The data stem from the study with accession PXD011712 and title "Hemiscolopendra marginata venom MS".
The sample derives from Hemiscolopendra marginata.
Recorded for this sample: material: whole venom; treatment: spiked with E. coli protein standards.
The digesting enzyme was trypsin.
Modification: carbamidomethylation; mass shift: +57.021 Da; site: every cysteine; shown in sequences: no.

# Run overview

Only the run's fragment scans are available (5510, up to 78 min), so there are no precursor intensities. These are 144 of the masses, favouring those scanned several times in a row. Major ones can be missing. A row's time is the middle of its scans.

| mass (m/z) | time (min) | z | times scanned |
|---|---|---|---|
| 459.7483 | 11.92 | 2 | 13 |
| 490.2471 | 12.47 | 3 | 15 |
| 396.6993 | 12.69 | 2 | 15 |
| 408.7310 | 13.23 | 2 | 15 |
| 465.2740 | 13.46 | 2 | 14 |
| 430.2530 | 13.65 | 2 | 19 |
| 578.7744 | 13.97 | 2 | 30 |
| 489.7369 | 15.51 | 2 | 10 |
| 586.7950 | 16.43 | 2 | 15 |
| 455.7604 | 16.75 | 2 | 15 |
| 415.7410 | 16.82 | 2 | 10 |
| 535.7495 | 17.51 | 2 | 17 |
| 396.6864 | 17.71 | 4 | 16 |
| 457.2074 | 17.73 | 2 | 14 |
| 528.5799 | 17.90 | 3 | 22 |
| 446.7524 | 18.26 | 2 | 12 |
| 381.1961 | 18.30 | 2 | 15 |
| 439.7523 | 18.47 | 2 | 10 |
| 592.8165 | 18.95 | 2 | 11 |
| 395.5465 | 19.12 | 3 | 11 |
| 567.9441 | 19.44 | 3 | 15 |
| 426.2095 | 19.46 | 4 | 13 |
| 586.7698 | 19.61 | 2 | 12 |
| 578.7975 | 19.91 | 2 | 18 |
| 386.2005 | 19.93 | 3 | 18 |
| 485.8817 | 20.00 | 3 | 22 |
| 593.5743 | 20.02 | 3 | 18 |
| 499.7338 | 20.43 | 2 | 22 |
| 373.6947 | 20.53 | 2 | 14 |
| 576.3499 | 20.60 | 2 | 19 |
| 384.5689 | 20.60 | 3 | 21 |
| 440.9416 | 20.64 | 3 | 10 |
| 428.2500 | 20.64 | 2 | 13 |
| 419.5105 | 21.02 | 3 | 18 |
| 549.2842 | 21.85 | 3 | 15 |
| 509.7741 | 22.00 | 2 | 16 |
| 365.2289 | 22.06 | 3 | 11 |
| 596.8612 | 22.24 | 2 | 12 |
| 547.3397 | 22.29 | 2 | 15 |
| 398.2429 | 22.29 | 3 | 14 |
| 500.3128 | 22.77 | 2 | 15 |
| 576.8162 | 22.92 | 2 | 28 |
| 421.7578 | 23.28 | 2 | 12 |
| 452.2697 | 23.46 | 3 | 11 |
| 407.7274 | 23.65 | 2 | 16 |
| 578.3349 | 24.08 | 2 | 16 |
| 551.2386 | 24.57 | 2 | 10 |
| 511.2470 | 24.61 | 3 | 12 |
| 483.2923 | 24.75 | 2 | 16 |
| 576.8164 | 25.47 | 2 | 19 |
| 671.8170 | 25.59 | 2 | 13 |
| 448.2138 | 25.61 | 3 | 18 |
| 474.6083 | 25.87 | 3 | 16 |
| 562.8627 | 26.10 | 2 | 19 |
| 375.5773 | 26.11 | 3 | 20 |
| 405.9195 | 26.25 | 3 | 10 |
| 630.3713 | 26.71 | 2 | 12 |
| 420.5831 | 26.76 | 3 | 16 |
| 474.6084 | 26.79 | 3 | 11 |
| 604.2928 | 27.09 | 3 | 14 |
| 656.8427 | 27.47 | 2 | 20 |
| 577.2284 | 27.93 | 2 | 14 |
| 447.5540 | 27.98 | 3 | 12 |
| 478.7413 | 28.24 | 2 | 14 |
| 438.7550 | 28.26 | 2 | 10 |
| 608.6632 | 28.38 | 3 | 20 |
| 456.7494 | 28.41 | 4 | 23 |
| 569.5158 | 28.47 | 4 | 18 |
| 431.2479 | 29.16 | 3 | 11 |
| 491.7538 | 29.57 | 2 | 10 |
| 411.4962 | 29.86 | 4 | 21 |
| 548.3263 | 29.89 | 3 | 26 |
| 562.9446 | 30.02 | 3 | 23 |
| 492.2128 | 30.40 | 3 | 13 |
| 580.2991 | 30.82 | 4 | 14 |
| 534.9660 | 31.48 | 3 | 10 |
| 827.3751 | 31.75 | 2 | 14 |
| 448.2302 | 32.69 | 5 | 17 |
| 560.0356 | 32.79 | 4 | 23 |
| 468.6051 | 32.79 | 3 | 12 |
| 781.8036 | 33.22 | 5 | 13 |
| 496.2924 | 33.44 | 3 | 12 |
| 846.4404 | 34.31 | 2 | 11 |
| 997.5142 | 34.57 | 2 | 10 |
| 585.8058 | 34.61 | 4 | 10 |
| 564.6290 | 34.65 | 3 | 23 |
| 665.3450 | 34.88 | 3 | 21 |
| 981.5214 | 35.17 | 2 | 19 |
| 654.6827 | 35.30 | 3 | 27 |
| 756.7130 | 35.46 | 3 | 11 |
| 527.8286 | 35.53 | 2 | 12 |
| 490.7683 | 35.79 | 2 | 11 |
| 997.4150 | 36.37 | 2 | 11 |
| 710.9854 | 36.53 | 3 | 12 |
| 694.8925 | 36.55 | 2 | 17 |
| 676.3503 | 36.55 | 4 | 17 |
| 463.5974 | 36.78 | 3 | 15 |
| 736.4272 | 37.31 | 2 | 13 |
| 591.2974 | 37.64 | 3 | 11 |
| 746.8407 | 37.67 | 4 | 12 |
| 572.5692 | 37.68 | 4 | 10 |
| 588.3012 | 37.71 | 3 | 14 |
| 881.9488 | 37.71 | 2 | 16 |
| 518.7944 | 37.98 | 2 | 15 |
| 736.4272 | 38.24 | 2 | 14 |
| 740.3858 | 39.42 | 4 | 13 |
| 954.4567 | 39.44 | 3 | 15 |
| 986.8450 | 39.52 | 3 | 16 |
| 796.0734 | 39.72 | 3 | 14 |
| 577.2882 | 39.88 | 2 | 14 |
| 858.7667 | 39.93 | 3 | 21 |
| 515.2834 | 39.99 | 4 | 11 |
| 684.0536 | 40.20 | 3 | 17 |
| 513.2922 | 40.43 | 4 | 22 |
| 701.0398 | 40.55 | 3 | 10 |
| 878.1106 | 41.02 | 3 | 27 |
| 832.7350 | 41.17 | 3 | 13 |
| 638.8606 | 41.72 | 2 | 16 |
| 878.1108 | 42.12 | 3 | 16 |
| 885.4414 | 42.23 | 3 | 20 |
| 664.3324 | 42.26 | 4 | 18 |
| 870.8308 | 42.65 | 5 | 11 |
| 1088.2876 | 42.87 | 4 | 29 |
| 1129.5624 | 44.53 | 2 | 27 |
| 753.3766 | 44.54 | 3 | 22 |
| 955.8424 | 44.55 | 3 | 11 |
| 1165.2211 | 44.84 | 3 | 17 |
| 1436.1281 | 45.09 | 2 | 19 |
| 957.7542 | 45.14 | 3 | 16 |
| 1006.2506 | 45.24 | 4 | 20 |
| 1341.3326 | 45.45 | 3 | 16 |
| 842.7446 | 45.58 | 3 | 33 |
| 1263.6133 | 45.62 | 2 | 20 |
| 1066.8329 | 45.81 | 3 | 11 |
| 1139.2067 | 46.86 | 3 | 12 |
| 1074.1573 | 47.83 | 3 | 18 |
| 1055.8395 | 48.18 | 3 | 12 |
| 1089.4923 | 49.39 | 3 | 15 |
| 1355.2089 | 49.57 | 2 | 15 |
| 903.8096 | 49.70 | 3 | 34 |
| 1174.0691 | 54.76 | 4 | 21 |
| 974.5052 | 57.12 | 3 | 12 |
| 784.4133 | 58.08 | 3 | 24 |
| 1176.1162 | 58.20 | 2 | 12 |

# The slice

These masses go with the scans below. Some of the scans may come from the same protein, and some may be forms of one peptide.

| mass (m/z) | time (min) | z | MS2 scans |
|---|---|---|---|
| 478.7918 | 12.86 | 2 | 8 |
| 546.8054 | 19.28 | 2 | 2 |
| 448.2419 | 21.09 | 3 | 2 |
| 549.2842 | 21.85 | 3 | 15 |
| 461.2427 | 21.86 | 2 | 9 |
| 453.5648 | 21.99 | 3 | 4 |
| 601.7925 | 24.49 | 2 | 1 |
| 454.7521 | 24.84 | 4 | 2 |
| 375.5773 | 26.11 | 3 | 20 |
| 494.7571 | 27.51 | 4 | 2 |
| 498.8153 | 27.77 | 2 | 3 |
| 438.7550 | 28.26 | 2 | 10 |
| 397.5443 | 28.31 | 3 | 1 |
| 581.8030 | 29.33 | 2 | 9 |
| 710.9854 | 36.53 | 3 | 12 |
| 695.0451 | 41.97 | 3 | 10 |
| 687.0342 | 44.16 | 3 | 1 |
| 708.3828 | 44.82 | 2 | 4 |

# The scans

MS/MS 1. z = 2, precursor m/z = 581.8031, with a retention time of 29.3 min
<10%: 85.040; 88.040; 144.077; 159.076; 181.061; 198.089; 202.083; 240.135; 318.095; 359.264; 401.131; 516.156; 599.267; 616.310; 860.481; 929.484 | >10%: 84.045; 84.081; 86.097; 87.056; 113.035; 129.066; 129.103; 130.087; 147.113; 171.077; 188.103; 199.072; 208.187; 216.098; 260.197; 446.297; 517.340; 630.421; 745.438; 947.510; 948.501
Peak labels:
- 147.11: y1 +K
- 260.20: y2 +L
- 359.26: y3 +V
- 446.30: y4 +S
- 517.34: y5 +A
- 630.42: y6 +L
- 745.44: y7 +D
- 860.48: y8 +D
- 947.51: y9 +S
- 216.10: b2 +TN
- 129.10: y1-H2O
- 130.09: y1-NH3
- 929.48: y9-H2O
- 198.09: b2-H2O
- 199.07: b2-NH3
- 401.13: b4-NH3
- 516.16: b5-NH3
- 188.10: a2
- 159.08: internal AS
- 202.08: internal NS
- 318.10: internal SDD
- 84.08: Imm-K-NH3
- 86.10: Imm-L/I
- 87.06: Imm-N
- 88.04: Imm-D
Hits:
1) TNSDDLASVLK: 0.99
From: Scol-DUF3472 (A0A646QFL5, Hemiscolopendra marginata)

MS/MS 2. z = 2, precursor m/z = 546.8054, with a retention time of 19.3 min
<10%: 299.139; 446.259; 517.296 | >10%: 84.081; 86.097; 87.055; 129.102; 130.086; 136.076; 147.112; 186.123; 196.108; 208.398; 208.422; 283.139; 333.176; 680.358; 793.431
Peak labels:
- 147.11: y1 +K
- 333.18: y3 +GE
- 446.26: y4 +I
- 517.30: y5 +A
- 680.36: y6 +Y
- 129.10: y1-H2O
- 130.09: y1-NH3
- 283.14: b3-NH3
- 87.06: a1
- 186.12: internal GK
- 84.08: Imm-K-NH3
- 86.10: Imm-L/I
- 136.08: Imm-Y
Hits:
1) NGKLYAIGEK: 0.99
From: SLPTX16 (A0A646QCL1, Hemiscolopendra marginata)

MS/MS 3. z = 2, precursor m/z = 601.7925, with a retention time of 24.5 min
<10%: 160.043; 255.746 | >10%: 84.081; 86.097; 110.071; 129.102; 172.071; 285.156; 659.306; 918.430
Peak labels:
- 659.31: y5
- 918.43: y8 +STA
- 172.07: b2 +NG
- 285.16: b3 +I
- 86.10: Imm-L/I
Hits:
1) NGISTAASYYR: 0.90
From: Venom protein (A0A646QCE5, Hemiscolopendra marginata)

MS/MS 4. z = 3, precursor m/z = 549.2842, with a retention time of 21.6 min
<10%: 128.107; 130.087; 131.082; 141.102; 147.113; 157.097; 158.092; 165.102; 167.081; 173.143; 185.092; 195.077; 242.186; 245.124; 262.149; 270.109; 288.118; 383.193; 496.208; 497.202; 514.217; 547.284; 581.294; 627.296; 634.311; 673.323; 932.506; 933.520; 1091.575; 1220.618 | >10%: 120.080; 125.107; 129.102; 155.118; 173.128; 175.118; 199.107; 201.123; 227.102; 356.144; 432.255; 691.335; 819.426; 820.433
Peak labels:
- 175.12: y1 +R
- 262.15: y2 +S
- 432.26: y4 +GI
- 547.28: y5 +D
- 634.31: y6 +S
- 691.34: y7 +G
- 819.43: y8 +K
- 932.51: y9 +L
- 201.12: b2 +LS
- 158.09: y1-NH3
- 245.12: y2-NH3
- 673.32: y7-H2O
- 627.30: b13-H2O 2+
- 173.13: a2
- 157.10: internal SP-CO
- 167.08: internal SP-H2O
- 185.09: internal SP
- 199.11: internal PE-CO
- 227.10: internal PE
- 242.19: internal LK
- 270.11: internal EGT-H2O
- 288.12: internal EGT
- 356.14: internal PEE
Hits:
1) LSPEEGTLKGSDGISR: 0.99
From: Scol-DUF3472 (A0A646QFL5, Hemiscolopendra marginata)

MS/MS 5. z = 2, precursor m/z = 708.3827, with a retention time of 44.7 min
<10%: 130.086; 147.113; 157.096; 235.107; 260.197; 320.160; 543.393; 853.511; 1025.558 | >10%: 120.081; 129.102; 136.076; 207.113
Peak labels:
- 147.11: y1 +K
- 260.20: y2 +I
- 543.39: y5 +GLL
- 853.51: y7 +FY
- 1025.56: y9 +GD
- 157.10: b2 +GV
- 320.16: b3 +Y
- 130.09: y1-NH3
- 129.10: a2
- 207.11: internal YA-CO
- 235.11: internal YA
- 120.08: Imm-F
- 136.08: Imm-Y
Hits:
1) GVYAGDFYGLLIK: 0.99
From: Scol-DUF3472 (A0A646QFL5, Hemiscolopendra marginata)

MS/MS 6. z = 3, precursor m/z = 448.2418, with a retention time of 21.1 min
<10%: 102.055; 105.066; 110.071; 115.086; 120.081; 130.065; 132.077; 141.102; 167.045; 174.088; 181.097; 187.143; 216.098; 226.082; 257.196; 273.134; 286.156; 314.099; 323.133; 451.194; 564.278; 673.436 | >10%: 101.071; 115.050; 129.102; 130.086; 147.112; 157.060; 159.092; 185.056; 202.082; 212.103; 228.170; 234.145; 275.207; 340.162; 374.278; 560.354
Peak labels:
- 147.11: y1 +K
- 275.21: y2 +K
- 374.28: y3 +V
- 560.35: y4 +W
- 673.44: y5 +L
- 202.08: b2 +SN
- 129.10: y1-H2O
- 130.09: y1-NH3
- 257.20: y2-H2O
- 185.06: b2-NH3
- 314.10: b3-NH3
- 174.09: a2
- 212.10: internal PN
- 228.17: internal VK
- 286.16: internal WV
- 340.16: internal PNQ
- 101.07: Imm-Q
- 102.06: Imm-E
- 159.09: Imm-W
Hits:
1) SNEPNQLWVKK: 0.99
From: Venom protein (A0A646QFF7, Hemiscolopendra marginata)

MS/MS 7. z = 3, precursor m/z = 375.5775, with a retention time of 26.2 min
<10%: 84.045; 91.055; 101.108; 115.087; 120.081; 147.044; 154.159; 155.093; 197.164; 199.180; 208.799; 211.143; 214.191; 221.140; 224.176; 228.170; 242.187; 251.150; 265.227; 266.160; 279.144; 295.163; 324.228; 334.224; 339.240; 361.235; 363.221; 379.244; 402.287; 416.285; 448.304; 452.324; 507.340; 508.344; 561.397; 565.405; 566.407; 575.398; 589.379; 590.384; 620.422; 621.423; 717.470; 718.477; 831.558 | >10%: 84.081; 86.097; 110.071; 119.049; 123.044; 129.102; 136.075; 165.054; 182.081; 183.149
Peak labels:
- 182.08: y1 +Y
- 295.16: y2 +L
- 242.19: b2 +KI
- 379.24: b3 +H
- 507.34: b4 +K
- 717.47: b6 +PI
- 224.18: b2-H2O
- 361.24: b3-H2O
- 101.11: a1
- 214.19: a2
- 183.15: internal PI-CO
- 211.14: internal PI
- 251.15: internal IH
- 266.16: internal HK
- 324.23: internal PIL
- 339.24: internal KPI
- 452.32: internal KPIL
- 84.08: Imm-K-NH3
- 86.10: Imm-L/I
- 110.07: Imm-H
- 136.08: Imm-Y
Hits:
1) KIHKPILLY: 0.99
From: Venom protein (A0A646QCB0, Hemiscolopendra marginata)

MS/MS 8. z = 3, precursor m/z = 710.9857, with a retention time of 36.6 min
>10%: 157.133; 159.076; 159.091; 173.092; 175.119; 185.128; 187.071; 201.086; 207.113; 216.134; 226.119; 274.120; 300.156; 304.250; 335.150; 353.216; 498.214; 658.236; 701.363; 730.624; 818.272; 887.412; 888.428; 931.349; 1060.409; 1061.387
Peak labels:
- 175.12: y1 +R
- 335.15: y2 +C
- 498.21: y3 +Y
- 658.24: y4 +C
- 818.27: y5 +C
- 931.35: y6 +L
- 1060.41: y7 +E
- 187.07: b2 +GE
- 300.16: b3 +I
- 887.41: b8
- 159.08: a2
- 157.13: internal LA-CO
- 173.09: internal AE-CO
- 185.13: internal LA
- 201.09: internal AE
- 274.12: internal IC
Hits:
1) GEICDKLALAELCCYCR: 0.99
From: Venom protein (A0A646QJ12, Hemiscolopendra marginata)

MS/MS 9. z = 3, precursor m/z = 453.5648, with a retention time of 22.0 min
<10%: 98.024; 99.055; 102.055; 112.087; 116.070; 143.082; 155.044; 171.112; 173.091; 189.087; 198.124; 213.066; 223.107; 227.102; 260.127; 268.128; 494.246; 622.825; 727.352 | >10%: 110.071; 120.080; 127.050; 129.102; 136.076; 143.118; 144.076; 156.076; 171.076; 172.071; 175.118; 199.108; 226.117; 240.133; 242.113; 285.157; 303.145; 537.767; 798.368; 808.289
Peak labels:
- 175.12: y1 +R
- 494.25: y8 2+
- 537.77: y9 2+ +S
- 622.83: y11 2+ +GI
- 172.07: b2 +NG
- 285.16: b3 +I
- 727.35: y5-NH3
- 155.04: b2-NH3
- 268.13: b3-NH3
- 144.08: a2
- 112.09: Imm-R-NH3
- 136.08: Imm-Y
Hits:
1) NGISTAASYYRR: 0.90
From: Venom protein (A0A646QCE5, Hemiscolopendra marginata)

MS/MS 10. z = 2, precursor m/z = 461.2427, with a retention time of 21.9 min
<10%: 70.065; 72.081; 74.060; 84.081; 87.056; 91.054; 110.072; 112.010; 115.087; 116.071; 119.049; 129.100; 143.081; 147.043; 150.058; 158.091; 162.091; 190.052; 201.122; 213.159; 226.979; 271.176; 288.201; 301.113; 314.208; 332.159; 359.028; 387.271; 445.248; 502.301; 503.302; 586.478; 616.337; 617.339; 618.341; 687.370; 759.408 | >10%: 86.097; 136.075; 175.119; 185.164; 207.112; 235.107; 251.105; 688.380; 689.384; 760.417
Peak labels:
- 175.12: y1 +R
- 288.20: y2 +L
- 387.27: y3 +V
- 502.30: y4 +D
- 616.34: y5 +N
- 687.37: y6 +A
- 235.11: b2 +YA
- 158.09: y1-NH3
- 271.18: y2-NH3
- 207.11: a2
- 115.09: internal AA-CO
- 143.08: internal AA
- 185.16: internal VL-CO
- 213.16: internal VL
- 301.11: internal AND
- 72.08: Imm-V
- 86.10: Imm-L/I
- 87.06: Imm-N
- 136.08: Imm-Y
Hits:
1) YAANDVLR: 0.99
From: Scol-DUF3472 (A0A646QFL5, Hemiscolopendra marginata)

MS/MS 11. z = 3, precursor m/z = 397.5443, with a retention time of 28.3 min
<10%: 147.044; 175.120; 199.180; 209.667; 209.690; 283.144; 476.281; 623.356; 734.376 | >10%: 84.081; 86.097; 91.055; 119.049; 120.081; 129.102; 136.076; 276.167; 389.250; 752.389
Peak labels:
- 175.12: y1 +R
- 276.17: y2 +T
- 389.25: y3 +L
- 476.28: y4 +S
- 623.36: y5 +F
- 752.39: y6 +E
- 734.38: y6-H2O
- 283.14: a2
- 84.08: Imm-K-NH3
- 86.10: Imm-L/I
- 120.08: Imm-F
- 136.08: Imm-Y
Hits:
1) YFKEFSLTR: 0.99
From: Scol-BPFTx (A0A646QEI5, Hemiscolopendra marginata)

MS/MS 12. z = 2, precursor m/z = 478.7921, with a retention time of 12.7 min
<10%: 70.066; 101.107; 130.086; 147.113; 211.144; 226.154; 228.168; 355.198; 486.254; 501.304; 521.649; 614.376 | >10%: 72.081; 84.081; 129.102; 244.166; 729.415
Peak labels:
- 147.11: y1 +K
- 244.17: y2 +P
- 501.30: y4 +KE
- 729.42: y6 +DL
- 228.17: b2 +VK
- 129.10: y1-H2O
- 130.09: y1-NH3
- 226.15: y2-H2O
- 355.20: y3-H2O
- 211.14: b2-NH3
- 486.25: internal DLKE
- 70.07: Imm-P
- 72.08: Imm-V
- 84.08: Imm-K-NH3
- 101.11: Imm-K
Hits:
1) VKDLKEPK: 0.99
From: SLPTX10 (A0A646QDC6, Hemiscolopendra marginata)

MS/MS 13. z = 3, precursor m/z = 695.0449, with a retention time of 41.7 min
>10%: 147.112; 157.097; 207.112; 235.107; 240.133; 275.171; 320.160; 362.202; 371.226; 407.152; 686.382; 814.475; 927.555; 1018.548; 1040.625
Against scan 5, this peptide measures about 667.36 Da heavier. Recurring here: that scan's b2, b3 and y1. Moved by the same mass: that scan's y2 to 927.56 (y10 here).
Peak labels:
- 147.11: y1 +K
- 275.17: y3 +GA
- 362.20: y4 +S
- 686.38: y8
- 814.48: y9 +K
- 927.56: y10 +I
- 157.10: b2 +GV
- 320.16: b3 +Y
- 207.11: internal YA-CO
- 235.11: internal YA
Hits:
1) GVYAGDFYGLLIKGPAVSGAK: 0.90
From: Scol-DUF3472 (A0A646QFL5, Hemiscolopendra marginata)

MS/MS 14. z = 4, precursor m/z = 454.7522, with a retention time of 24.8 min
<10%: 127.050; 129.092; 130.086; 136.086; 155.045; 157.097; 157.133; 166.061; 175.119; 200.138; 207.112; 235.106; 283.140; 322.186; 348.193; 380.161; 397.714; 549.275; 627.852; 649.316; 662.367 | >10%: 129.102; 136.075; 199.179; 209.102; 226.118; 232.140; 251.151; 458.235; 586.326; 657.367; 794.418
Peak labels:
- 175.12: y1 +R
- 232.14: y2 +G
- 458.24: y4 +PE
- 586.33: y5 +K
- 657.37: y6 +A
- 794.42: y7 +H
- 397.71: y7 2+
- 627.85: y11 2+
- 157.10: b2 +VG
- 129.10: a2
- 200.14: internal AK
- 207.11: internal SF-CO
- 209.10: internal HA
- 235.11: internal SF
- 251.15: internal LH
- 322.19: internal LHA
- 348.19: internal SFL
- 136.08: Imm-Y
Hits:
1) VGNKYSFLLHAKPEGR: 0.99
From: Scol-DUF3472 (A0A646QFL5, Hemiscolopendra marginata)

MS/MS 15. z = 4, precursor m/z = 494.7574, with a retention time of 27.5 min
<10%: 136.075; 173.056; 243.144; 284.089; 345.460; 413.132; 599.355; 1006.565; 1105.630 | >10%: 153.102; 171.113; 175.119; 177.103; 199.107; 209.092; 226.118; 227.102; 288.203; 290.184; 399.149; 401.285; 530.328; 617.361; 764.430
Peak labels:
- 175.12: y1 +R
- 288.20: y2 +L
- 401.29: y3 +I
- 530.33: y4 +E
- 617.36: y5 +S
- 764.43: y6 +F
- 1006.57: y8 +NK
- 1105.63: y9 +V
- 199.11: b2 +TP
- 599.36: y5-H2O
- 171.11: a2
- 173.06: internal GD
- 209.09: internal PE-H2O
- 227.10: internal PE
- 243.14: internal NK
- 399.15: internal PEGD
Hits:
1) TPEGDENKVNKFSEILR: 0.99
From: Venom protein (A0A646QEW7, Hemiscolopendra marginata)

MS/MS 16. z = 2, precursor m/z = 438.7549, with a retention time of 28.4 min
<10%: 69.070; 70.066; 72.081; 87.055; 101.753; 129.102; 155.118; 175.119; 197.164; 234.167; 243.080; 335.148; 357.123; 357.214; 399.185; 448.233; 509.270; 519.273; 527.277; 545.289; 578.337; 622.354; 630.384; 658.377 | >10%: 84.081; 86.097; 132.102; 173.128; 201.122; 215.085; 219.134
Peak labels:
- 132.10: y1 +L
- 219.13: y2 +S
- 357.21: b3 +KLD
- 545.29: b5 +ST
- 658.38: b6 +I
- 201.12: y2-H2O
- 527.28: b5-H2O
- 630.38: a6
- 84.08: Imm-K-NH3
- 86.10: Imm-L/I
Hits:
1) KLDSTISL: 0.98
From: SLPTX16 (A0A646QCL1, Hemiscolopendra marginata)

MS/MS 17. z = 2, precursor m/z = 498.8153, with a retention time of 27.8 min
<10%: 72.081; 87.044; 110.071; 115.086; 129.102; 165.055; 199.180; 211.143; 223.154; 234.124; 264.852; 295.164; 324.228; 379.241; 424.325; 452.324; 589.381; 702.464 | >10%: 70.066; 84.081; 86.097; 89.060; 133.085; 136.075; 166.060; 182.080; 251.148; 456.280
Compared with scan 7, the neutral mass is about 128.09 Da lighter. Shared peaks include scan 7's y1 and y2. Moved by the same mass: that scan's b3 to 251.15 (b2 here), b4 to 379.24 (b3 here), b6 to 589.38 (b5 here).
Peak labels:
- 182.08: y1 +Y
- 295.16: y2 +L
- 251.15: b2 +IH
- 379.24: b3 +K
- 589.38: b5 +PI
- 702.46: b6 +L
- 223.15: a2
- 211.14: internal PI
- 324.23: internal PIL
- 452.32: internal KPIL
- 70.07: Imm-P
- 84.08: Imm-K-NH3
- 86.10: Imm-L/I
- 110.07: Imm-H
- 136.08: Imm-Y
Hits:
1) IHKPILLY: 0.99
From: Venom protein (A0A646QCB0, Hemiscolopendra marginata)

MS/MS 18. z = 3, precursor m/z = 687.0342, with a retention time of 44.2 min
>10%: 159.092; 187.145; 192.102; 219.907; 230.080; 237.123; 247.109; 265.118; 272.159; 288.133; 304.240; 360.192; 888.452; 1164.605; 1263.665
Peak labels:
- 888.45: y7
- 1164.61: y9 +YL
- 1263.67: y10 +V
- 265.12: b2 +YT
- 247.11: b2-H2O
- 360.19: b3-H2O
- 237.12: a2
- 272.16: internal TGL
- 159.09: Imm-W
Hits:
1) YTIFTGLVYLPDKSQWK: 0.90
From: Scol-DUF3472 (A0A646QFL5, Hemiscolopendra marginata)

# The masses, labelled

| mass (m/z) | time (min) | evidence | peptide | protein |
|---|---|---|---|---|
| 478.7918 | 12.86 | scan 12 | VKDLKEPK | SLPTX10 (A0A646QDC6) |
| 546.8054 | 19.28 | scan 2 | NGKLYAIGEK | SLPTX16 (A0A646QCL1) |
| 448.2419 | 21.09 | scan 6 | SNEPNQLWVKK | Venom protein (A0A646QFF7) |
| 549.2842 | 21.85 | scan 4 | LSPEEGTLKGSDGISR | Scol-DUF3472 (A0A646QFL5) |
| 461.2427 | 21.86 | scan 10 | YAANDVLR | Scol-DUF3472 (A0A646QFL5) |
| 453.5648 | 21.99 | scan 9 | NGISTAASYYRR | Venom protein (A0A646QCE5) |
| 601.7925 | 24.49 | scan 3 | NGISTAASYYR | Venom protein (A0A646QCE5) |
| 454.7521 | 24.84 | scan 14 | VGNKYSFLLHAKPEGR | Scol-DUF3472 (A0A646QFL5) |
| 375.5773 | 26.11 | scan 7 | KIHKPILLY | Venom protein (A0A646QCB0) |
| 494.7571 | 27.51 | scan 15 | TPEGDENKVNKFSEILR | Venom protein (A0A646QEW7) |
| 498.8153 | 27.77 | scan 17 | IHKPILLY | Venom protein (A0A646QCB0) |
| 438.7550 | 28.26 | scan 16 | KLDSTISL | SLPTX16 (A0A646QCL1) |
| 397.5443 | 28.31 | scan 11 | YFKEFSLTR | Scol-BPFTx (A0A646QEI5) |
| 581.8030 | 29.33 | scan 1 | TNSDDLASVLK | Scol-DUF3472 (A0A646QFL5) |
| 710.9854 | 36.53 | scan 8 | GEICDKLALAELCCYCR | Venom protein (A0A646QJ12) |
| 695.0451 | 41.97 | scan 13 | GVYAGDFYGLLIKGPAVSGAK | Scol-DUF3472 (A0A646QFL5) |
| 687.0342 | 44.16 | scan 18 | YTIFTGLVYLPDKSQWK | Scol-DUF3472 (A0A646QFL5) |
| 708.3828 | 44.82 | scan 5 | GVYAGDFYGLLIK | Scol-DUF3472 (A0A646QFL5) |

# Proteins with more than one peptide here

- Scans 1, 4, 5, 10, 13, 14 and 18: 7 peptides of Scol-DUF3472 (A0A646QFL5, Hemiscolopendra marginata). These scans cover residues 29-52, 151-171, 247-257 and 284-316 of its 434 residues.
- Scans 2 and 16: 2 peptides of SLPTX16 (A0A646QCL1, Hemiscolopendra marginata). These scans cover residues 43-52 and 110-117 of its 117 residues.
- Scans 3 and 9: 2 peptides of Venom protein (A0A646QCE5, Hemiscolopendra marginata). These scans cover residues 259-270 of its 372 residues.
- Scans 7 and 17: 2 peptides of Venom protein (A0A646QCB0, Hemiscolopendra marginata). These scans cover residues 63-71 of its 71 residues.